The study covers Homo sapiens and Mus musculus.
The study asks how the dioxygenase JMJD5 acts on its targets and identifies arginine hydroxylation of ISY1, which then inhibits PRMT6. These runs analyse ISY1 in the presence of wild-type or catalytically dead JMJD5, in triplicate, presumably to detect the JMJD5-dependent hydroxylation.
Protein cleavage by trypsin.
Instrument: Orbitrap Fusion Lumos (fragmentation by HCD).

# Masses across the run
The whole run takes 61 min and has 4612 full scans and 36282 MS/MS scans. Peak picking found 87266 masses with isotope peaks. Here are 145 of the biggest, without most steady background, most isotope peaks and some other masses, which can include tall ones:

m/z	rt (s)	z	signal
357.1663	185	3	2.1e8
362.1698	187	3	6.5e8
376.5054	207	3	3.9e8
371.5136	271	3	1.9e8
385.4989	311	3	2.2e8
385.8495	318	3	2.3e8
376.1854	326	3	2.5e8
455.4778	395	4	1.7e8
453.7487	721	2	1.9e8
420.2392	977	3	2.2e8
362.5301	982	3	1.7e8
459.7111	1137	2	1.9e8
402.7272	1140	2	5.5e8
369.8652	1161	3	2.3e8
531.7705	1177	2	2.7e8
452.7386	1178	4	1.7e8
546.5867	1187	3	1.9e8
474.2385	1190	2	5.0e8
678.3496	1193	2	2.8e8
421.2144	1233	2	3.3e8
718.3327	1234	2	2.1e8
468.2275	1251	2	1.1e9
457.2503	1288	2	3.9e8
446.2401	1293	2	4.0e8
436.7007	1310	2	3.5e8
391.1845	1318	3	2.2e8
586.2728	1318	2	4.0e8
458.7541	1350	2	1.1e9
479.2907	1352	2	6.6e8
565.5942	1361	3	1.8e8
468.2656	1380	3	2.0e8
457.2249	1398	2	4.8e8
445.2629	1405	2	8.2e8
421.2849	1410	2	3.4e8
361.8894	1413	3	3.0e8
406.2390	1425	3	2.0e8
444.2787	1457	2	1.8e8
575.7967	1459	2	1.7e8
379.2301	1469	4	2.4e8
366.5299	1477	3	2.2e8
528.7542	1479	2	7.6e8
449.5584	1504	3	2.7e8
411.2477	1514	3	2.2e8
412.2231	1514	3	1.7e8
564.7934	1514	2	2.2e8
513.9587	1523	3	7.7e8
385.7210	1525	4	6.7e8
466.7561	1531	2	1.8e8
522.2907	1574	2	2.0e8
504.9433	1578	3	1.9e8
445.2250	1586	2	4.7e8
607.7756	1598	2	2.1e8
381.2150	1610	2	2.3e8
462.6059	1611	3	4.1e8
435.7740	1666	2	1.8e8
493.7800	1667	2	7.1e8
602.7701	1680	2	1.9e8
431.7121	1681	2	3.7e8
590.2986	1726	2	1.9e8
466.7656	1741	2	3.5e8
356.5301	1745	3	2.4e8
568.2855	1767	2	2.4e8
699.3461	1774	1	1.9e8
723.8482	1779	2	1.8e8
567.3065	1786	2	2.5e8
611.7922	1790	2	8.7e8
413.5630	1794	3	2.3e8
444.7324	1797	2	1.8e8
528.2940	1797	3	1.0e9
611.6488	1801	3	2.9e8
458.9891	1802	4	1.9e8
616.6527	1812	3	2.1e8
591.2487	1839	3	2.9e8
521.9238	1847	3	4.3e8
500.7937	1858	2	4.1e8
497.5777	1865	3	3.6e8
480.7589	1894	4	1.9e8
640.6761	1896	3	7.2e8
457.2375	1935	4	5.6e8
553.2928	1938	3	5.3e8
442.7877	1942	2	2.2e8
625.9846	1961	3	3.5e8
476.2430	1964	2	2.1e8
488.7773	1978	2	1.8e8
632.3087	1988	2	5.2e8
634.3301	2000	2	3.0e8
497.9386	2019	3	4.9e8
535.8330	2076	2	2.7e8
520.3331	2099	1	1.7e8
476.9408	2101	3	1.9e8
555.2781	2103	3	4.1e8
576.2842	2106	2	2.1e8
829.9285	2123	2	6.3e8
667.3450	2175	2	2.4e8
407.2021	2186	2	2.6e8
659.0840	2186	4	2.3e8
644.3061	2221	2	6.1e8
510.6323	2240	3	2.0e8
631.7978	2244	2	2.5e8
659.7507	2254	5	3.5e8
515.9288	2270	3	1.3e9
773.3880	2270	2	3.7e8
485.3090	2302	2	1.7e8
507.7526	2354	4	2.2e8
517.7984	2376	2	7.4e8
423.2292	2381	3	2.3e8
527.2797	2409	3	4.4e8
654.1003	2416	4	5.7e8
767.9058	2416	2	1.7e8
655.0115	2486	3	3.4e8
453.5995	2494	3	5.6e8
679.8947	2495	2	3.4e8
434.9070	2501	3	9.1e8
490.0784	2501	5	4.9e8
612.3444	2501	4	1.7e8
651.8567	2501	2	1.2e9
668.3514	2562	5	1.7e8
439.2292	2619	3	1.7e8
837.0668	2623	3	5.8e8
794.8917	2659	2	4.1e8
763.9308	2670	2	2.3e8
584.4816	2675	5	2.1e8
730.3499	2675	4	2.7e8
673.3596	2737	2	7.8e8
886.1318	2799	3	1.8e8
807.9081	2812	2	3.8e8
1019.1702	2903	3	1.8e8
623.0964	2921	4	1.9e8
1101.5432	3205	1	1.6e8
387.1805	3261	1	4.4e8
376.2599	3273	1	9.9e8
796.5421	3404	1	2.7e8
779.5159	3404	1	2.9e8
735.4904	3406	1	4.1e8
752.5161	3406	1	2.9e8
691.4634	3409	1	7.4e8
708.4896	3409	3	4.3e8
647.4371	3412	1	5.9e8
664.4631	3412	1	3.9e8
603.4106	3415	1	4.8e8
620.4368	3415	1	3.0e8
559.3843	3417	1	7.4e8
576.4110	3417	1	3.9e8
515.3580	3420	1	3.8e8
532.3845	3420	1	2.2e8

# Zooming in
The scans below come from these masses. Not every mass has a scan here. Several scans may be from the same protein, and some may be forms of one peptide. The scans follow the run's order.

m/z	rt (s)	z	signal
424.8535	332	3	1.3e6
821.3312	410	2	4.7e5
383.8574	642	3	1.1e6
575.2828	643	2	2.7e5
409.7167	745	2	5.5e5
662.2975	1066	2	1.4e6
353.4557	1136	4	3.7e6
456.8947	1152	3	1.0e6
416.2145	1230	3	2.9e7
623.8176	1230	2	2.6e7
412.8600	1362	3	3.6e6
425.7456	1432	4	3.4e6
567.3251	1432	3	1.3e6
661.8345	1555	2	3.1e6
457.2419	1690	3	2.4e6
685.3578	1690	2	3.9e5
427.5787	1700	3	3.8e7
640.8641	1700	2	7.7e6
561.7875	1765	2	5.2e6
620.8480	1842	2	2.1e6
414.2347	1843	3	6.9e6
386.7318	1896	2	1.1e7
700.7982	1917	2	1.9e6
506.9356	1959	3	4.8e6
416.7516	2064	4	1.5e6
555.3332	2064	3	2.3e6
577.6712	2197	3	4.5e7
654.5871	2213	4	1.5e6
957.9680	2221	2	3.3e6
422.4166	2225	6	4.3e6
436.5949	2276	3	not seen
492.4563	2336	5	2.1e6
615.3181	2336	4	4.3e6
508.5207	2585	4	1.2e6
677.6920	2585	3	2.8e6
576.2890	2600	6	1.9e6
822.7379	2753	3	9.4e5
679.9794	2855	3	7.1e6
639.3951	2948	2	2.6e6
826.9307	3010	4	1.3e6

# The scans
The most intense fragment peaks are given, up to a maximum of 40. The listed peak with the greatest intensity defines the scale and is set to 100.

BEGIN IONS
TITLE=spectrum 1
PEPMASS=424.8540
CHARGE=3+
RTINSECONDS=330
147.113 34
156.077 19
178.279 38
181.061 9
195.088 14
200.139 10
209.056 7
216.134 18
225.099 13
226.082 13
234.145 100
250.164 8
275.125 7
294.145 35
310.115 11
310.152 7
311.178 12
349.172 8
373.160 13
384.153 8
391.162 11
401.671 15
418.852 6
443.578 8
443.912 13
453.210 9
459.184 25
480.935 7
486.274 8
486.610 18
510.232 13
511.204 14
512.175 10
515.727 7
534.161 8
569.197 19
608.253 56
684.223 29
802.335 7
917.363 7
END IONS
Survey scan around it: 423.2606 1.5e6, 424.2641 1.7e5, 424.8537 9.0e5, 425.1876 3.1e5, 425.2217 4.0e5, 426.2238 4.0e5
Assignment: QNIDGHGSDDSK
Estimated confidence: 99%
Fragment ions: 147.11 -> y1, 195.09 -> int(GH), 216.13 -> y2-H2O, 225.10 -> b2-H2O, 226.08 -> b2-NH3, 234.15 -> y2, 310.12 -> int(DGH), 349.17 -> y3, 373.16 -> y7++, 401.67 -> y8++, 418.85 -> precursor-H2O+++, 453.21 -> b4-H2O, 459.18 -> y9++, 510.23 -> b5-H2O, 511.20 -> b10-H2O++, 515.73 -> y10++, 608.25 -> y6, 802.34 -> y8, 917.36 -> y9

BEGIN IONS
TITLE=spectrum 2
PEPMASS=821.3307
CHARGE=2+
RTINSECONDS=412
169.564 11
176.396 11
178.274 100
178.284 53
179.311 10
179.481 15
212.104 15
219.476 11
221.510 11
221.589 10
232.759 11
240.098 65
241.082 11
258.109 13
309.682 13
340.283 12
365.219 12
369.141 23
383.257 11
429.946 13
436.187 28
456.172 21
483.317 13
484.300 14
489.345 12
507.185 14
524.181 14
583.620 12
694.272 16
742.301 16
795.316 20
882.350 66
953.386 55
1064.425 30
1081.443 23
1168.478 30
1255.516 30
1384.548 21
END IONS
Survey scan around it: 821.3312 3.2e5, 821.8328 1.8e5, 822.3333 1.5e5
Assignment: EQESSQASTEEC(cam)EK
Estimated confidence: 99%
Fragment ions: 240.10 -> b2-H2O, 241.08 -> b2-NH3, 258.11 -> b2, 369.14 -> b3-H2O, 436.19 -> y3, 456.17 -> b4-H2O, 694.27 -> y5, 742.30 -> b7-H2O, 795.32 -> y6, 882.35 -> y7, 953.39 -> y8, 1064.43 -> y9-NH3, 1081.44 -> y9, 1168.48 -> y10, 1255.52 -> y11, 1384.55 -> y12

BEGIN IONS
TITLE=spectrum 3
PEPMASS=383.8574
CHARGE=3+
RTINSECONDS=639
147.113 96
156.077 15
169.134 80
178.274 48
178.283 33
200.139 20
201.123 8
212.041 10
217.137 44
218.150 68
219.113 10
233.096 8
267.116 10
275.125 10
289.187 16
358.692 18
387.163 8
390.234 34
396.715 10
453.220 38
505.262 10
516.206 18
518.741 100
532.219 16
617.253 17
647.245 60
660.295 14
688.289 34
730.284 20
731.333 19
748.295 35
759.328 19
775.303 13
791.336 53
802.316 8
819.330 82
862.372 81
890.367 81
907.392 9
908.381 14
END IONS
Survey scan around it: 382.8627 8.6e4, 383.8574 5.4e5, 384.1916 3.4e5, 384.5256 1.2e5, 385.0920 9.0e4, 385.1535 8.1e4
Assignment: IMERDDTAAK
Estimated confidence: 99%
Fragment ions: 147.11 -> y1, 200.14 -> y2-H2O, 201.12 -> y2-NH3, 217.14 -> a2, 218.15 -> y2, 289.19 -> y3, 387.16 -> int(RDD), 390.23 -> y4, 453.22 -> y8++, 505.26 -> y5, 516.21 -> int(ERDD), 518.74 -> y9++, 532.22 -> int(MERD)

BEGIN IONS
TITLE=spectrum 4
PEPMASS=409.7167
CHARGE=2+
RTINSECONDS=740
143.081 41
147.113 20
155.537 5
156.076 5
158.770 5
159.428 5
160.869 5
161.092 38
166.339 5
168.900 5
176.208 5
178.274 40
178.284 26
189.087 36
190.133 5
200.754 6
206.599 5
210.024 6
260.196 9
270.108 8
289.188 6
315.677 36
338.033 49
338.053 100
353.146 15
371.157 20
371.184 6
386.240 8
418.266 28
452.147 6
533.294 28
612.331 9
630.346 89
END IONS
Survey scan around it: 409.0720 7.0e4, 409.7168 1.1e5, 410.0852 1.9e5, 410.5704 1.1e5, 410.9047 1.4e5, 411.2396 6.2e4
Assignment: STPDGTIK
Estimated confidence: 98%
Fragment ions: 147.11 -> y1, 161.09 -> a2, 189.09 -> b2, 260.20 -> y2, 270.11 -> int(PDG), 315.68 -> y6++, 371.16 -> int(TPDG), 418.27 -> y4, 533.29 -> y5, 612.33 -> y6-H2O, 630.35 -> y6

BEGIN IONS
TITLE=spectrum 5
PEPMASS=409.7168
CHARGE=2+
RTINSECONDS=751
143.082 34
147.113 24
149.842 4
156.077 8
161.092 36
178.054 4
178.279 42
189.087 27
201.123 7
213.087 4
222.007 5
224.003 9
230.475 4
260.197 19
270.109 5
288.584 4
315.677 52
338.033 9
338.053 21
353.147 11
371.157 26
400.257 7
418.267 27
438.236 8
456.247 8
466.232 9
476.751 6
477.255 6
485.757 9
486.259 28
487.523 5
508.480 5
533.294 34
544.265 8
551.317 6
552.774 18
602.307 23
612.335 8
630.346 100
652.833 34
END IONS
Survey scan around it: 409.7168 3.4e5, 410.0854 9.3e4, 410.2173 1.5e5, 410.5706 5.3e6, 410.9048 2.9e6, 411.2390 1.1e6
The same precursor as scan 4 and at about the same time. Shared peaks include scan 4's b2, y1, y2, y4, y5, y6 and y6++.
Assignment: STPDGTIK
Estimated confidence: 98%
Fragment ions: 147.11 -> y1, 161.09 -> a2, 189.09 -> b2, 201.12 -> y4-NH3++, 213.09 -> int(PD), 260.20 -> y2, 270.11 -> int(PDG), 315.68 -> y6++, 371.16 -> int(TPDG), 400.26 -> y4-H2O, 418.27 -> y4, 533.29 -> y5, 612.34 -> y6-H2O, 630.35 -> y6

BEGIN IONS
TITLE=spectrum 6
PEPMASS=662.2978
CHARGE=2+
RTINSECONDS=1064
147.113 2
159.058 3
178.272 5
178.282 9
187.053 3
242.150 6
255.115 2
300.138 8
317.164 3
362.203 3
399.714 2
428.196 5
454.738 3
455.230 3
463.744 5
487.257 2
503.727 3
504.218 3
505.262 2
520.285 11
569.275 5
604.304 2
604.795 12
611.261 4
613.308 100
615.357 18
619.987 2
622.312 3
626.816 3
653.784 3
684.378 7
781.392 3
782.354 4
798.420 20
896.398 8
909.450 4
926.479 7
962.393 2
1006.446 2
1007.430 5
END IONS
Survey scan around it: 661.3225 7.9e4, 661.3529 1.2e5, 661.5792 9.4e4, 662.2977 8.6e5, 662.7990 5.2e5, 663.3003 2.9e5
Assignment: no reliable match

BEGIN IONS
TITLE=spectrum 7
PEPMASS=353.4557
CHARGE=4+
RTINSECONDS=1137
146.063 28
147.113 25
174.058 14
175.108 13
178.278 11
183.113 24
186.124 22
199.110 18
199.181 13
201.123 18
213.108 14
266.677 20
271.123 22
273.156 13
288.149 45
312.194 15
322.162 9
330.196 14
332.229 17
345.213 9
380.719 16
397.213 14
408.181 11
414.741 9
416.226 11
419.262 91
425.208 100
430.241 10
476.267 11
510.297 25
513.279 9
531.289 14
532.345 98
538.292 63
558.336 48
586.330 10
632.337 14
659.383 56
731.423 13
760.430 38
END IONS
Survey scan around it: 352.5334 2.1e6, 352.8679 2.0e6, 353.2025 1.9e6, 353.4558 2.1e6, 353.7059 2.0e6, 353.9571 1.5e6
Assignment: MRHLITTGRPTK
Estimated confidence: 99%
Fragment ions: 147.11 -> y1, 199.11 -> int(PT), 213.11 -> b3++, 271.12 -> b2-NH3, 288.15 -> b2, 330.20 -> y6++, 345.21 -> y3, 380.72 -> y7++, 397.21 -> a3, 408.18 -> b3-NH3, 416.23 -> int(TTGR), 425.21 -> b3, 510.30 -> a4, 538.29 -> b4, 558.34 -> y5, 659.38 -> y6, 760.43 -> y7

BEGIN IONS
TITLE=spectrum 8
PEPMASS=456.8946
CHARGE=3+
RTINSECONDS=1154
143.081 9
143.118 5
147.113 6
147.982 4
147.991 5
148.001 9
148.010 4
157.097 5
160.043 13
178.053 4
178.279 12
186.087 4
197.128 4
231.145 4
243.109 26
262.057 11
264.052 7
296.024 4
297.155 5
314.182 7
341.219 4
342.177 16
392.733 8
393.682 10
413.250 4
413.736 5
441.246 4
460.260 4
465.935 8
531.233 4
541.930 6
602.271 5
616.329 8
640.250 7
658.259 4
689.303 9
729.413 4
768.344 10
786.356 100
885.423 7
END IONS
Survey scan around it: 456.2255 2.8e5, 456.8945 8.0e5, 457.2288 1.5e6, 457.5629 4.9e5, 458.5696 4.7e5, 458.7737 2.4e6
Assignment: AAVGGQVPSAC(cam)SHK
Estimated confidence: 99%
Fragment ions: 143.08 -> b2, 147.11 -> y1, 157.10 -> int(VG), 186.09 -> int(GQ), 197.13 -> int(VP), 243.11 -> int(GGQ), 342.18 -> int(VGGQ), 393.68 -> y7++, 531.23 -> y4, 602.27 -> y5, 640.25 -> int(PSAC(cam)SH), 689.30 -> y6, 768.34 -> y7-H2O, 786.36 -> y7, 885.42 -> y8

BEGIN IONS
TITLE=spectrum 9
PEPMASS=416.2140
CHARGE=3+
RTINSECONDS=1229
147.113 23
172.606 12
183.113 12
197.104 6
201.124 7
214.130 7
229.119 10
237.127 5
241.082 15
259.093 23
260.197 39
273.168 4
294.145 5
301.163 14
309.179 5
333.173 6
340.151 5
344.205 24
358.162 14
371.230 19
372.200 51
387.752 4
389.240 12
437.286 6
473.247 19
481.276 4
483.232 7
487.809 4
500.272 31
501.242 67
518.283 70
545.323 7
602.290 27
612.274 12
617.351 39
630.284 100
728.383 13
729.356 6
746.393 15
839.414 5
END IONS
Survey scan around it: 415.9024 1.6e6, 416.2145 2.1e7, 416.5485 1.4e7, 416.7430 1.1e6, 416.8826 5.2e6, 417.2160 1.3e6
Assignment: GRSAEEVEEIK
Estimated confidence: 99%
Fragment ions: 147.11 -> y1, 197.10 -> b2-NH3, 201.12 -> int(EV-CO), 214.13 -> b2, 229.12 -> int(EV), 241.08 -> int(EE-H2O), 259.09 -> int(EE), 260.20 -> y2, 273.17 -> a3, 301.16 -> b3, 309.18 -> y5++, 340.15 -> int(EEV-H2O), 344.21 -> a4, 358.16 -> int(EEV), 371.23 -> y3-H2O, 372.20 -> b4, 389.24 -> y3, 473.25 -> a5, 483.23 -> b5-H2O, 500.27 -> y4-H2O, 501.24 -> b5, 518.28 -> y4, 602.29 -> a6, 612.27 -> b6-H2O, 617.35 -> y5, 630.28 -> b6, 728.38 -> y6-H2O, 729.36 -> b7, 746.39 -> y6

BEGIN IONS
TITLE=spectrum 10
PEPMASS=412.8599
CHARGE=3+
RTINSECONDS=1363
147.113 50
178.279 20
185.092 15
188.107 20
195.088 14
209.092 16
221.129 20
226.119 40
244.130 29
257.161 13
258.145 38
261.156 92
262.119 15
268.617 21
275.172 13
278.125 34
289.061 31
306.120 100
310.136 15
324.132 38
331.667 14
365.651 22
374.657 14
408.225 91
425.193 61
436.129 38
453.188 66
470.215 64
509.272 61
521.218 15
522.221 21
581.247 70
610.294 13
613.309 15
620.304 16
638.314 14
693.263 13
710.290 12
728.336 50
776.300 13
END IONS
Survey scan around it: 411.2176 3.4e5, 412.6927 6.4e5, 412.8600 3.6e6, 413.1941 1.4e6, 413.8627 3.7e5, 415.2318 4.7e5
Assignment: EGHFQETFNK
Estimated confidence: 99%
Fragment ions: 147.11 -> y1, 195.09 -> int(GH), 244.13 -> y2-NH3, 261.16 -> y2, 262.12 -> int(FN), 306.12 -> b3-H2O, 324.13 -> b3, 408.23 -> y3, 453.19 -> b4-H2O, 470.22 -> int(GHFQ), 509.27 -> y4, 581.25 -> b5-H2O, 620.30 -> y5-H2O, 638.31 -> y5, 710.29 -> b6-H2O

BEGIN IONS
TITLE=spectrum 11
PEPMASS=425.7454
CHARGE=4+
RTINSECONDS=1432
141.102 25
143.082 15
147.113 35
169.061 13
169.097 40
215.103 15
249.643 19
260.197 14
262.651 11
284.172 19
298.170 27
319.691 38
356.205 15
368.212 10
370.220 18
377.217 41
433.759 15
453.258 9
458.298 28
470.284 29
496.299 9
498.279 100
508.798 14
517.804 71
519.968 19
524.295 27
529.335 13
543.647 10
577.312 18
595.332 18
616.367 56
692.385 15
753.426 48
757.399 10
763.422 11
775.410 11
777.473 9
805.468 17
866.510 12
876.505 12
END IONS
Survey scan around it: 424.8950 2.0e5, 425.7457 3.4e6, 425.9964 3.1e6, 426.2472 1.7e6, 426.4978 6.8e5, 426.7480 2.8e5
Assignment: AAARQPAPAIHSAPTIK
Estimated confidence: 99%
Fragment ions: 141.10 -> int(PA-CO), 143.08 -> b2, 147.11 -> y1, 169.10 -> int(PA), 249.64 -> b5++, 260.20 -> y2, 298.17 -> b6++, 356.21 -> int(ARQ), 368.21 -> y7-H2O++, 370.22 -> b4, 377.22 -> y7++, 433.76 -> y8++, 453.26 -> int(ARQP), 458.30 -> y4, 470.28 -> a5, 498.28 -> b5, 508.80 -> y10-H2O++, 517.80 -> y10++, 519.97 -> y15+++, 529.34 -> y5, 543.65 -> y16+++, 577.31 -> int(PAIHSA), 595.33 -> b6, 616.37 -> y6, 753.43 -> y7, 763.42 -> b8, 866.51 -> y8

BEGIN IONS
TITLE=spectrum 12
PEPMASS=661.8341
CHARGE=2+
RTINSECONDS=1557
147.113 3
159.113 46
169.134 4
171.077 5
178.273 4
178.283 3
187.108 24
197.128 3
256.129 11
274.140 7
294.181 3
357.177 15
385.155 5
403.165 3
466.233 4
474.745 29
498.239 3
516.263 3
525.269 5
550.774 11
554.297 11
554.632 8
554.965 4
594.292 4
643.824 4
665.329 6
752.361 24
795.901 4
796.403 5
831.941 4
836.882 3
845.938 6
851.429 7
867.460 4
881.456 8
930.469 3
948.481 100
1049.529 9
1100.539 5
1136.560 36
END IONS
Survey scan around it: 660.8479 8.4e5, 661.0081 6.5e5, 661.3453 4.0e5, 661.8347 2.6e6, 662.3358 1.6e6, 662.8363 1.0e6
Assignment: SVSTPVSAQMTSK
Estimated confidence: 99%
Fragment ions: 147.11 -> y1, 159.11 -> a2, 169.13 -> int(PV-CO), 187.11 -> b2, 197.13 -> int(PV), 256.13 -> b3-H2O, 274.14 -> b3, 357.18 -> b4-H2O, 466.23 -> y4, 474.75 -> y9++, 516.26 -> y10-H2O++, 525.27 -> y10++, 594.29 -> y5, 665.33 -> y6, 752.36 -> y7, 851.43 -> y8, 930.47 -> y9-H2O, 948.48 -> y9, 1049.53 -> y10, 1136.56 -> y11

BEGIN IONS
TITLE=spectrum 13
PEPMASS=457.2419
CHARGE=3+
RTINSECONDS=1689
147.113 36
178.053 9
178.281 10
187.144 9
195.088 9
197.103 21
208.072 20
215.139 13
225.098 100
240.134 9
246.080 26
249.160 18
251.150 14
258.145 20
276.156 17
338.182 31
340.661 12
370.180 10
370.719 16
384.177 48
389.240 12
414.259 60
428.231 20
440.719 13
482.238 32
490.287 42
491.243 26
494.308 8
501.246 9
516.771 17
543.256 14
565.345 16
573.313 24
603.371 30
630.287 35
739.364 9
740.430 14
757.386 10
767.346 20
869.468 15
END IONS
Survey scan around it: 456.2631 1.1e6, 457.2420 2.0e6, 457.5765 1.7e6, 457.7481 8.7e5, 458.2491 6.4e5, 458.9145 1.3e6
Assignment: SHLYEHLTLEK
Estimated confidence: 99%
Fragment ions: 147.11 -> y1, 187.14 -> int(LT-CO), 197.10 -> a2, 215.14 -> int(LT), 225.10 -> b2, 251.15 -> int(HL), 258.15 -> y2-H2O, 276.16 -> y2, 338.18 -> b3, 370.72 -> y6++, 384.18 -> b6++, 389.24 -> y3, 428.23 -> y10+++, 440.72 -> b7++, 482.24 -> b8-H2O++, 490.29 -> y4, 491.24 -> b8++, 501.25 -> b4, 516.77 -> y8++, 543.26 -> int(HLYE), 573.31 -> y9++, 603.37 -> y5, 630.29 -> b5, 740.43 -> y6, 767.35 -> b6, 869.47 -> y7

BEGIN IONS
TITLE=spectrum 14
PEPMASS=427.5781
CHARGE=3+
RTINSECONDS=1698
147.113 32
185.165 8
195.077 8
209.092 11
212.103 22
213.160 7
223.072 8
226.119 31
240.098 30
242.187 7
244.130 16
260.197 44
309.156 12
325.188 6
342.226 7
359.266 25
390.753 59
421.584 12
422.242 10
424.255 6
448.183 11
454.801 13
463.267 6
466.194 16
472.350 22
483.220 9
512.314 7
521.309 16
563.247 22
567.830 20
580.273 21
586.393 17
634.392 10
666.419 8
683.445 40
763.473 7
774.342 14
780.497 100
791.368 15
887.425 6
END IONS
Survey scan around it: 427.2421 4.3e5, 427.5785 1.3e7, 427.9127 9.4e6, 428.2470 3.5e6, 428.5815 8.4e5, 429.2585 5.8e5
Assignment: EQDKPPNLVLK
Estimated confidence: 99%
Fragment ions: 147.11 -> y1, 185.17 -> int(LV-CO), 212.10 -> int(PN), 213.16 -> int(LV), 240.10 -> b2-H2O, 242.19 -> y2-H2O, 244.13 -> int(DK), 260.20 -> y2, 309.16 -> int(PPN), 325.19 -> int(PNL), 342.23 -> y6++, 359.27 -> y3, 390.75 -> y7++, 422.24 -> int(PPNL), 424.26 -> int(PNLV), 454.80 -> y8++, 472.35 -> y4, 483.22 -> b4-H2O, 512.31 -> y9++, 521.31 -> int(PPNLV), 567.83 -> y10-NH3++, 580.27 -> b5-H2O, 586.39 -> y5, 634.39 -> int(PPNLVL), 666.42 -> y6-NH3, 683.45 -> y6, 763.47 -> y7-NH3, 780.50 -> y7, 791.37 -> b7-H2O

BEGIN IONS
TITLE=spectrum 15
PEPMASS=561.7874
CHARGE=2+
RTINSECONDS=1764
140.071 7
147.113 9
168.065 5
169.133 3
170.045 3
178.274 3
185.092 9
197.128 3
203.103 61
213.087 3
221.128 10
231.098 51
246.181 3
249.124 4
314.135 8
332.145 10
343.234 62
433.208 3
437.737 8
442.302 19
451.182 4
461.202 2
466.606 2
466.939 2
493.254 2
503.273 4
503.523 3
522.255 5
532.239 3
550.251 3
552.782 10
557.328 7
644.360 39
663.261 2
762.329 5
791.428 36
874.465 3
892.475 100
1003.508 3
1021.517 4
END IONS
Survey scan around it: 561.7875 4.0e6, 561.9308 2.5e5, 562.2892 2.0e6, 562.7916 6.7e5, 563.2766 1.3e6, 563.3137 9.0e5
Assignment: TETFSDVPVK
Estimated confidence: 99%
Fragment ions: 147.11 -> y1, 169.13 -> int(VP-CO), 197.13 -> int(VP), 203.10 -> a2, 213.09 -> b2-H2O, 221.13 -> int(TF-CO), 231.10 -> b2, 246.18 -> y2, 249.12 -> int(TF), 314.14 -> b3-H2O, 332.15 -> b3, 343.23 -> y3, 437.74 -> y8-H2O++, 442.30 -> y4, 451.18 -> int(TFSD), 461.20 -> b4-H2O, 552.78 -> precursor-H2O++, 557.33 -> y5, 644.36 -> y6, 663.26 -> b6-H2O, 762.33 -> b7-H2O, 791.43 -> y7, 874.47 -> y8-H2O, 892.48 -> y8, 1003.51 -> y9-H2O, 1021.52 -> y9

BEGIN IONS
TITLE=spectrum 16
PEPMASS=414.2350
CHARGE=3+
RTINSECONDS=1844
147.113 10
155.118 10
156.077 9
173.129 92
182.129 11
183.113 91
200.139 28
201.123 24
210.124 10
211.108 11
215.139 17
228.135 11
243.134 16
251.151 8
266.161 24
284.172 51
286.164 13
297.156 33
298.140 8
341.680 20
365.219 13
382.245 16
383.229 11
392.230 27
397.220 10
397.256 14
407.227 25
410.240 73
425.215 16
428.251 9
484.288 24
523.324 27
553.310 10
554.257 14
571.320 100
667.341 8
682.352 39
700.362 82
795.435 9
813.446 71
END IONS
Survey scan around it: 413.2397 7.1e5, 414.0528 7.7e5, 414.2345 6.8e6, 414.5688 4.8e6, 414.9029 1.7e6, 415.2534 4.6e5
Assignment: QVSILESSLHK
Estimated confidence: 99%
Fragment ions: 147.11 -> y1, 173.13 -> int(SI-CO), 183.11 -> int(SI-H2O), 200.14 -> a2, 201.12 -> int(SI), 210.12 -> b2-H2O, 211.11 -> b2-NH3, 215.14 -> int(LE-CO), 228.14 -> b2, 243.13 -> int(LE), 251.15 -> int(LH), 266.16 -> y2-H2O, 284.17 -> y2, 286.16 -> y5++, 297.16 -> b3-H2O, 298.14 -> b3-NH3, 341.68 -> y6-H2O++, 397.26 -> y3, 407.23 -> y7++, 410.24 -> b4-H2O, 425.22 -> int(SSLH), 428.25 -> b4, 484.29 -> y4, 523.32 -> b5-H2O, 553.31 -> y5-H2O, 571.32 -> y5, 682.35 -> y6-H2O, 700.36 -> y6, 795.44 -> y7-H2O, 813.45 -> y7

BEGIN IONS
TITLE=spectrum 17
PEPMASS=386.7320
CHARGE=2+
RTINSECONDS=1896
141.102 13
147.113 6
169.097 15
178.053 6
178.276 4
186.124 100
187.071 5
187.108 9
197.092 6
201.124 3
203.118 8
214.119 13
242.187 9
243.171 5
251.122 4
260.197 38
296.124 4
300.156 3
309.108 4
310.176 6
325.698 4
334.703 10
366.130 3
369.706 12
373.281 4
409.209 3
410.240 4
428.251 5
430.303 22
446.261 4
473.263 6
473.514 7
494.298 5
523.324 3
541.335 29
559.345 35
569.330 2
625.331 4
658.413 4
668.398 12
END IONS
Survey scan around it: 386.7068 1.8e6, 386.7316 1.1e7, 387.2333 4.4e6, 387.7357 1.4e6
Assignment: NVEGLKL
Estimated confidence: 90%
Fragment ions: 186.12 -> a2, 187.07 -> int(EG), 197.09 -> b2-NH3, 214.12 -> b2, 242.19 -> y2-H2O, 243.17 -> y2-NH3, 260.20 -> y2, 300.16 -> int(EGL), 373.28 -> y3, 428.25 -> int(EGLK), 430.30 -> y4, 541.34 -> y5-H2O, 559.35 -> y5, 658.41 -> y6

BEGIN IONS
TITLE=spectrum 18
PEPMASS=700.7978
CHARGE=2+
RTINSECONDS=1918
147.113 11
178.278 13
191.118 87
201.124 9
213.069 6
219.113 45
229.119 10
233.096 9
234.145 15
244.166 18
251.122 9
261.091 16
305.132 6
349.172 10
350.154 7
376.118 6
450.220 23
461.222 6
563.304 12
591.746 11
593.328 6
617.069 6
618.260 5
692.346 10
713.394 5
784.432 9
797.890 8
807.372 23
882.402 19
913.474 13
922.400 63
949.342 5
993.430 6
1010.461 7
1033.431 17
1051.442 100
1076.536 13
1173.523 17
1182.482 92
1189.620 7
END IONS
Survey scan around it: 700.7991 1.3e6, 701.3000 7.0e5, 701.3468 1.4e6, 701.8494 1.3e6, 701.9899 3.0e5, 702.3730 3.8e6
Assignment: AFMEDDELTDSK
Estimated confidence: 99%
Fragment ions: 147.11 -> y1, 191.12 -> a2, 219.11 -> b2, 233.10 -> int(ME-CO), 234.15 -> y2, 261.09 -> int(ME), 349.17 -> y3, 350.15 -> b3, 376.12 -> int(MED), 450.22 -> y4, 563.30 -> y5, 591.75 -> y10++, 692.35 -> y6, 807.37 -> y7, 922.40 -> y8, 1033.43 -> y9-H2O, 1051.44 -> y9, 1182.48 -> y10

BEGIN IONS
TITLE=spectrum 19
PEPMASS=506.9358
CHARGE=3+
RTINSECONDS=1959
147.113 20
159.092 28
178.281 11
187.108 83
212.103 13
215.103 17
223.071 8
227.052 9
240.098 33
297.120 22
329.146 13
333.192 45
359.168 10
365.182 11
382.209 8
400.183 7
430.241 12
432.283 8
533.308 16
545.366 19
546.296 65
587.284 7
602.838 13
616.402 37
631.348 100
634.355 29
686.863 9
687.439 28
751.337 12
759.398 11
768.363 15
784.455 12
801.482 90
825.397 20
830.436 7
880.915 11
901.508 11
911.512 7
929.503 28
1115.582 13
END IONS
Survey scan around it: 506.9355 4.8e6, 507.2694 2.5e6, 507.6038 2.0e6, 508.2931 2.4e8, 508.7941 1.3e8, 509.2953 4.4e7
Assignment: EQGLSRDVTTVWK
Estimated confidence: 99%
Fragment ions: 147.11 -> y1, 159.09 -> W immonium, 187.11 -> int(DV-CO), 215.10 -> int(DV), 240.10 -> b2-H2O, 297.12 -> b3-H2O, 333.19 -> y2, 359.17 -> int(SRD), 533.31 -> y4, 546.30 -> y9++, 602.84 -> y10++, 631.35 -> y11++, 634.36 -> y5, 686.86 -> y12-NH3++, 768.36 -> b7-H2O, 830.44 -> y7-H2O

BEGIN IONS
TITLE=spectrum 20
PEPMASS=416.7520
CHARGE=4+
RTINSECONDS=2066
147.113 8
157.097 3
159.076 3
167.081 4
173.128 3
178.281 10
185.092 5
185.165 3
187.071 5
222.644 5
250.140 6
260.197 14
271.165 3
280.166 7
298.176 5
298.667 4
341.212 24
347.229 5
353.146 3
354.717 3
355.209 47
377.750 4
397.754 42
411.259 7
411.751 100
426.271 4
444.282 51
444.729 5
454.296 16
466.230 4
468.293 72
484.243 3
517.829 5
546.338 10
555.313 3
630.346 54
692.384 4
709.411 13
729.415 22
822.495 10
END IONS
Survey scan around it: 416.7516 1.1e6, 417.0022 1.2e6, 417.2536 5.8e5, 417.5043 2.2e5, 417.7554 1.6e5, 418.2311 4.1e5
Assignment: RRGEPLILVGEPSIK
Estimated confidence: 99%
Fragment ions: 147.11 -> y1, 157.10 -> int(VG), 159.08 -> int(GE-CO), 167.08 -> int(PS-H2O), 185.09 -> int(PS), 187.07 -> int(GE), 222.64 -> y4++, 250.14 -> b4++, 260.20 -> y2, 280.17 -> int(PSI-H2O), 298.18 -> int(PSI), 298.67 -> b5++, 347.23 -> y3, 355.21 -> b6++, 411.75 -> b7++, 426.27 -> y4-H2O, 444.28 -> y4, 468.29 -> b8++, 517.83 -> b9++, 546.34 -> b10++, 555.31 -> y5-H2O, 630.35 -> y6, 692.38 -> b6-NH3, 709.41 -> b6, 729.42 -> y7, 822.50 -> b7

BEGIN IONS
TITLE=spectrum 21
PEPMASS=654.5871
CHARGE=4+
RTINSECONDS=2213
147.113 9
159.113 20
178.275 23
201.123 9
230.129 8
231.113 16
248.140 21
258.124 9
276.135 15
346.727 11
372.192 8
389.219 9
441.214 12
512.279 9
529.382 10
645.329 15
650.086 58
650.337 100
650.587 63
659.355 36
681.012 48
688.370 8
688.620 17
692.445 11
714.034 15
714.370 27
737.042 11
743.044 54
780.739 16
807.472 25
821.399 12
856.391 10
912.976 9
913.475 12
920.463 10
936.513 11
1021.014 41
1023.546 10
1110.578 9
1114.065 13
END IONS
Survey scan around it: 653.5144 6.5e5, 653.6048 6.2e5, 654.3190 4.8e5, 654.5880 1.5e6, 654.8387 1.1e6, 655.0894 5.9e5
Assignment: QFISVSESTRTAPTSSEDYLRLK
Estimated confidence: 99%
Fragment ions: 147.11 -> y1, 201.12 -> int(IS), 248.14 -> a2, 258.12 -> b2-H2O, 276.14 -> b2, 346.73 -> y5++, 372.19 -> b3-NH3, 389.22 -> b3, 512.28 -> y8++, 529.38 -> y4, 645.33 -> b6-NH3, 650.09 -> precursor-H2O++++, 650.34 -> precursor-NH3++++, 650.59 -> precursor-NH3++++ 13C, 681.01 -> y18+++, 692.45 -> y5, 714.03 -> y19+++, 714.37 -> y19+++ 13C, 743.04 -> y20+++, 780.74 -> y21+++, 807.47 -> y6, 912.98 -> y16++, 913.48 -> y16++ 13C, 936.51 -> y7, 1021.01 -> y18++, 1023.55 -> y8, 1110.58 -> y9, 1114.07 -> y20++

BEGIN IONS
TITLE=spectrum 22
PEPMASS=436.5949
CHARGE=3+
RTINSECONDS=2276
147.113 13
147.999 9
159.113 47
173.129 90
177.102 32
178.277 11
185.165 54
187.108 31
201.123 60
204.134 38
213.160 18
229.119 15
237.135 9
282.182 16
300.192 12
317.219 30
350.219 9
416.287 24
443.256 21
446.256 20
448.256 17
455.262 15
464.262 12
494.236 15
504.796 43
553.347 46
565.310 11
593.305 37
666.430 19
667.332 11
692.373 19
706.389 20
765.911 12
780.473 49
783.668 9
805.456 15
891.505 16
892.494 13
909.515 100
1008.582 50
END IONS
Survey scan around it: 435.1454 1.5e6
Assignment: VSLVENIHVLGK
Estimated confidence: 99%
Fragment ions: 147.11 -> y1, 159.11 -> y3++, 173.13 -> int(SL-CO), 185.17 -> int(LV-CO), 187.11 -> b2, 201.12 -> int(SL), 204.13 -> y2, 213.16 -> int(LV), 229.12 -> int(VE), 237.14 -> int(HV), 282.18 -> b3-H2O, 300.19 -> b3, 317.22 -> y3, 350.22 -> int(IHV), 416.29 -> y4, 446.26 -> y8-H2O++, 455.26 -> y8++, 464.26 -> int(NIHV), 494.24 -> int(ENIH), 504.80 -> y9++, 553.35 -> y5, 666.43 -> y6, 780.47 -> y7, 891.51 -> y8-H2O, 892.49 -> b8, 909.52 -> y8, 1008.58 -> y9

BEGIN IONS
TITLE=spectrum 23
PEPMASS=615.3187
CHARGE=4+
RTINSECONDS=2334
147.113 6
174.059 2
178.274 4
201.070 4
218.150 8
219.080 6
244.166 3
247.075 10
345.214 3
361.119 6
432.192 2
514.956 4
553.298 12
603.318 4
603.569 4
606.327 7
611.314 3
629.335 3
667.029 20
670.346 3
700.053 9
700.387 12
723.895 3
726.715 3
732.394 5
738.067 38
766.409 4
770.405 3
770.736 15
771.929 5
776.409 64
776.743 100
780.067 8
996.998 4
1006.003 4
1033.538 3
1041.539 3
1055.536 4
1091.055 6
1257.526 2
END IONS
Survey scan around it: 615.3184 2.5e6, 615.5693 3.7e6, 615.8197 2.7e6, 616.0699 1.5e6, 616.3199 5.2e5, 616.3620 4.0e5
Assignment: MDNVLIDDRRIHVDFSQSVAK
Estimated confidence: 99%
Fragment ions: 147.11 -> y1, 218.15 -> y2, 219.08 -> a2, 247.08 -> b2, 361.12 -> b3, 514.96 -> y13+++, 553.30 -> y14+++, 629.34 -> y16+++, 667.03 -> y17+++, 700.05 -> y18+++, 700.39 -> y18+++ 13C, 738.07 -> y19+++, 766.41 -> y7, 771.93 -> y13++, 776.41 -> y20+++, 776.74 -> y20+++ 13C

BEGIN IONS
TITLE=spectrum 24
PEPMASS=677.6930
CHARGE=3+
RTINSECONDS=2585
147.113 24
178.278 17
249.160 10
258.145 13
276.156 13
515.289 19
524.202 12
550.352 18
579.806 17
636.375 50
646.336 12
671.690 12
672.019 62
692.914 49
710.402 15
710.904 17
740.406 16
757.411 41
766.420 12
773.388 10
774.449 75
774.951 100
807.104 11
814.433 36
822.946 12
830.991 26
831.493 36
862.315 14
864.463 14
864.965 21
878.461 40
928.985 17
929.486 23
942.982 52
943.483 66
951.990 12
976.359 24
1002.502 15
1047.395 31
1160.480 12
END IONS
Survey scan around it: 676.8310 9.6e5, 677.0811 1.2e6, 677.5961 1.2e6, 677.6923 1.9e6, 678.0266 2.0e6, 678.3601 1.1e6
Assignment: RNLLNEFDRIIENQEK
Estimated confidence: 99%
Fragment ions: 147.11 -> y1, 249.16 -> b4++, 258.15 -> y2-H2O, 276.16 -> y2, 515.29 -> y8++, 579.81 -> b9++, 646.34 -> y10++, 671.69 -> precursor-H2O+++, 672.02 -> precursor-NH3+++, 740.41 -> b6, 757.41 -> b12++, 814.43 -> b13++, 878.46 -> b14++, 928.99 -> y15-H2O++, 929.49 -> y15-H2O++ 13C, 942.98 -> b15++, 943.48 -> b15++ 13C, 1002.50 -> b8

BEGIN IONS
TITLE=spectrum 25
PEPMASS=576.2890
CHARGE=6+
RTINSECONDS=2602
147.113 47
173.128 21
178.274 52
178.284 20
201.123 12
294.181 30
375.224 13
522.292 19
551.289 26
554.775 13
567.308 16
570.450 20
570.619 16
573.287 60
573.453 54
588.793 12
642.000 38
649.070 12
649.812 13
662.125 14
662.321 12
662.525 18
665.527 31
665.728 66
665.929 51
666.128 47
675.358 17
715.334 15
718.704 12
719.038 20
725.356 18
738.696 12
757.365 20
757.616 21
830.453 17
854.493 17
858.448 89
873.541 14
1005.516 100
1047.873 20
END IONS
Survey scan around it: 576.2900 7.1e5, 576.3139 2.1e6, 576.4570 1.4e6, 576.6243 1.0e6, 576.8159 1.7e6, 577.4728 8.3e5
Assignment: KPTVEGFTHDWMVFVRGPEHSNIQHFVEK with an M+1 precursor
Estimated confidence: 55%
Runners-up: something unlisted (45%)
Fragment ions: 147.11 -> y1, 375.22 -> y3, 522.29 -> y4, 551.29 -> y9++, 554.78 -> y28^6, 573.29 -> precursor-NH3^6, 573.45 -> precursor-NH3^6 13C, 642.00 -> y16+++, 649.81 -> b11++, 715.33 -> b12++, 718.70 -> y18+++, 719.04 -> y18+++ 13C, 738.70 -> b19+++

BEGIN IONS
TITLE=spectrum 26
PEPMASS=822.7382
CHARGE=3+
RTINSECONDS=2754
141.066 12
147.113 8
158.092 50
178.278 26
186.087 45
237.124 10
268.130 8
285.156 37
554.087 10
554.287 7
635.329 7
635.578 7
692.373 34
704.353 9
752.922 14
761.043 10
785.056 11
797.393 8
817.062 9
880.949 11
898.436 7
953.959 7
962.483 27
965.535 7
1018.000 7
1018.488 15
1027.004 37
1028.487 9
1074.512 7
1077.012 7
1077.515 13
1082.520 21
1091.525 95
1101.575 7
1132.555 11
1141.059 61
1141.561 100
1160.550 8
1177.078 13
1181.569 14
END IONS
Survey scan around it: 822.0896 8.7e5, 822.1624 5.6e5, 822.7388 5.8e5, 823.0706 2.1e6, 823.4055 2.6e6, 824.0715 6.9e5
Assignment: NAVEEYVYDFRDRLGTVYEK
Estimated confidence: 90%
Fragment ions: 147.11 -> y1, 158.09 -> a2, 186.09 -> b2, 268.13 -> b3-NH3, 285.16 -> b3, 692.37 -> y11++, 761.04 -> y18+++, 817.06 -> precursor-NH3+++, 880.95 -> y14++, 962.48 -> y15++, 965.54 -> y8, 1018.00 -> y16-H2O++, 1018.49 -> y16-NH3++, 1027.00 -> y16++, 1082.52 -> y17-H2O++, 1091.53 -> y17++, 1132.56 -> y18-NH3++, 1141.06 -> y18++, 1141.56 -> y18++ 13C, 1160.55 -> b19++

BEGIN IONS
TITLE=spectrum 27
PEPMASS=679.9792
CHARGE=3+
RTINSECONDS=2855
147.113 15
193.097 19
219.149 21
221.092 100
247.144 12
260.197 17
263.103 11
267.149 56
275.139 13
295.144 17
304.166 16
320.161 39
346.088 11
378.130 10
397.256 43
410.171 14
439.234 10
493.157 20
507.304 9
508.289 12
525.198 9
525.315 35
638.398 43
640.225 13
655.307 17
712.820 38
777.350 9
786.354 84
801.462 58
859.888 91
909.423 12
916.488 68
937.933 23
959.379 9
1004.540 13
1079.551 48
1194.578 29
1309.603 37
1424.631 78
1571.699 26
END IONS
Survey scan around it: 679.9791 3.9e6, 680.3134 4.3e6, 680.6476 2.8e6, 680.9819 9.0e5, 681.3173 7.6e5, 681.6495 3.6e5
Assignment: YGVFFDDDYDYLQHLK
Estimated confidence: 99%
Fragment ions: 147.11 -> y1, 193.10 -> a2, 219.15 -> int(VF-CO), 221.09 -> b2, 247.14 -> int(VF), 260.20 -> y2, 263.10 -> int(FD), 267.15 -> int(FF-CO), 295.14 -> int(FF), 304.17 -> int(GVF), 320.16 -> b3, 346.09 -> int(DDD), 378.13 -> int(FDD), 397.26 -> y3, 410.17 -> int(FFD), 493.16 -> int(FDDD), 507.30 -> y4-H2O, 508.29 -> y4-NH3, 525.20 -> int(FFDD), 525.32 -> y4, 638.40 -> y5, 655.31 -> y10++, 712.82 -> y11++, 777.35 -> y12-H2O++, 786.35 -> y12++, 801.46 -> y6, 859.89 -> y13++, 909.42 -> y14++, 916.49 -> y7, 937.93 -> y15++, 959.38 -> b8, 1079.55 -> y8, 1194.58 -> y9, 1309.60 -> y10, 1424.63 -> y11, 1571.70 -> y12

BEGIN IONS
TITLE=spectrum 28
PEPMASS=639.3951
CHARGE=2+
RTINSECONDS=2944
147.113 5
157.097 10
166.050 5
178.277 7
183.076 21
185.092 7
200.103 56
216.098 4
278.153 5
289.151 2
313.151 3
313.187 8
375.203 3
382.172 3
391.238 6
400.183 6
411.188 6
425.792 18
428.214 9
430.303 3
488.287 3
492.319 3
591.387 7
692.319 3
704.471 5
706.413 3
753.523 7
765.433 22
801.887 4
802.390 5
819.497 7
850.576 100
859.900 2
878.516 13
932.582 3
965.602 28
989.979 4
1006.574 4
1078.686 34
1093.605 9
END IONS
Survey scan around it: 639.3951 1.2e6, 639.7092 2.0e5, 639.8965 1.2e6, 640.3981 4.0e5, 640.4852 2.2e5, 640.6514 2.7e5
Assignment: AQLDPPLLAVLK
Estimated confidence: 99%
Fragment ions: 147.11 -> y1, 183.08 -> b2-NH3, 200.10 -> b2, 313.19 -> b3, 411.19 -> b4-NH3, 425.79 -> y8++, 428.21 -> b4, 430.30 -> y4, 492.32 -> int(PPLLA), 591.39 -> int(PPLLAV), 753.52 -> y7, 850.58 -> y8, 965.60 -> y9, 1078.69 -> y10

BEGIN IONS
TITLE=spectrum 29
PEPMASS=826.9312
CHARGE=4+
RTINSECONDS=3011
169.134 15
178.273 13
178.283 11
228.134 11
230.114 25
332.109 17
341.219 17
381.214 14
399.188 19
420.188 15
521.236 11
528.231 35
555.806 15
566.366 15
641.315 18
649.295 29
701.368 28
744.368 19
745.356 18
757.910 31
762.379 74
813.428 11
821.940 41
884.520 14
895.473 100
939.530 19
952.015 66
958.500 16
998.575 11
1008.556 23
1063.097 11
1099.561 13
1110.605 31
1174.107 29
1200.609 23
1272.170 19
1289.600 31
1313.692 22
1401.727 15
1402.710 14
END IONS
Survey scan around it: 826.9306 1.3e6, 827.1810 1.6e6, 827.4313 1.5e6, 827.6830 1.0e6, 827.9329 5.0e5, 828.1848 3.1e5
Assignment: TQYQQLPVSDEILFQIYQPREPLHFSK
Estimated confidence: 99%
Fragment ions: 230.11 -> b2, 332.11 -> int(SDE), 381.21 -> y3, 399.19 -> int(PVSD), 420.19 -> int(QYQ), 521.24 -> b4, 528.23 -> int(PVSDE), 555.81 -> y9++, 641.32 -> int(PVSDEI), 649.30 -> b5, 701.37 -> y11++, 744.37 -> b6-H2O, 745.36 -> b6-NH3, 757.91 -> y12++, 762.38 -> b6, 813.43 -> y13-NH3++, 821.94 -> y13++, 895.47 -> y14++, 952.02 -> y15++, 958.50 -> b8, 1008.56 -> y16++, 1110.61 -> y9, 1174.11 -> y19++, 1272.17 -> y21++, 1289.60 -> b11, 1401.73 -> y11

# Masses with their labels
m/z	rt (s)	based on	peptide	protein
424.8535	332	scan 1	QNIDGHGSDDSK	BRCA2
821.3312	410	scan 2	EQESSQASTEEC(cam)EK	BRCA2
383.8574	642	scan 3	IMERDDTAAK	BRCA2
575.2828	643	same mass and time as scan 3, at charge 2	IMERDDTAAK	BRCA2
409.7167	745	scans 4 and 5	STPDGTIK	BRCA2
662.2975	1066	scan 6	unlabelled	-
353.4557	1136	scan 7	MRHLITTGRPTK	BRCA2
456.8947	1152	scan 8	AAVGGQVPSAC(cam)SHK	BRCA2
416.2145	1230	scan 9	GRSAEEVEEIK	PPIL4
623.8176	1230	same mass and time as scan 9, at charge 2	GRSAEEVEEIK	PPIL4
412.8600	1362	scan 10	EGHFQETFNK	BRCA2
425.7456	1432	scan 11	AAARQPAPAIHSAPTIK	HEATR5B
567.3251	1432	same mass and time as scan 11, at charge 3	AAARQPAPAIHSAPTIK	HEATR5B
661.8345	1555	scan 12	SVSTPVSAQMTSK	BRCA2
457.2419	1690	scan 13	SHLYEHLTLEK	BRCA2
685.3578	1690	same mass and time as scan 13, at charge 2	SHLYEHLTLEK	BRCA2
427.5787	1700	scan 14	EQDKPPNLVLK	PPIL4
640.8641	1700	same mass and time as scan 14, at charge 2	EQDKPPNLVLK	PPIL4
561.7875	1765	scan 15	TETFSDVPVK	BRCA2
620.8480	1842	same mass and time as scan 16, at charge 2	QVSILESSLHK	BRCA2
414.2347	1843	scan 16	QVSILESSLHK	BRCA2
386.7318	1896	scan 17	NVEGLKL	LTV1
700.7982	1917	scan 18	AFMEDDELTDSK	BRCA2
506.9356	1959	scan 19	EQGLSRDVTTVWK	BRCA2
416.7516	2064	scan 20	RRGEPLILVGEPSIK	BRCA2
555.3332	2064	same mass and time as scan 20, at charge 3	RRGEPLILVGEPSIK	BRCA2
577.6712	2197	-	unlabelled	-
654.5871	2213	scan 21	QFISVSESTRTAPTSSEDYLRLK	BRCA2
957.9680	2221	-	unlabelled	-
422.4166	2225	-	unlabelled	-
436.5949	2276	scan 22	VSLVENIHVLGK	BRCA2
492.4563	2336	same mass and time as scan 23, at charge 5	MDNVLIDDRRIHVDFSQSVAK	PPIL4
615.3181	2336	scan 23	MDNVLIDDRRIHVDFSQSVAK	PPIL4
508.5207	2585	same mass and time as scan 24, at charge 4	RNLLNEFDRIIENQEK	BRCA2
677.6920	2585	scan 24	RNLLNEFDRIIENQEK	BRCA2
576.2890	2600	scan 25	KPTVEGFTHDWMVFVRGPEHSNIQHFVEK with an M+1 precursor (uncertain)	MLLT3, if the peptide is right
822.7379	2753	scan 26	NAVEEYVYDFRDRLGTVYEK	HSPA4L
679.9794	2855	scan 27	YGVFFDDDYDYLQHLK	LTV1
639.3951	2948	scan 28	AQLDPPLLAVLK	BRCA2
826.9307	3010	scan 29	TQYQQLPVSDEILFQIYQPREPLHFSK	BRCA2

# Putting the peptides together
- Scans 1, 2, 3, 4, 5, 7, 8, 10, 12, 13, 15, 16, 18, 19, 20, 21, 22, 24, 28 and 29: 19 peptides of Breast cancer type 2 susceptibility protein (BRCA2, P51587). These scans cover residues 2065-2075, 2171-2182, 2197-2206, 2233-2244, 2272-2302, 2309-2316, 2360-2370, 2393-2404, 2435-2446, 2525-2538, 2675-2684, 2730-2741, 2959-2971, 3033-3059, 3152-3161, 3239-3251, 3361-3383 and 3393-3406 of its 3418 residues.
- Scans 9, 14 and 23: 3 peptides of Peptidyl-prolyl cis-trans isomerase-like 4 (PPIL4, Q8WUA2). These scans cover residues 202-212, 301-321 and 342-352 of its 492 residues.
- Scans 17 and 27: 2 peptides of Protein LTV1 homolog (LTV1, Q96GA3). These scans cover residues 58-73 and 469-475 of its 475 residues.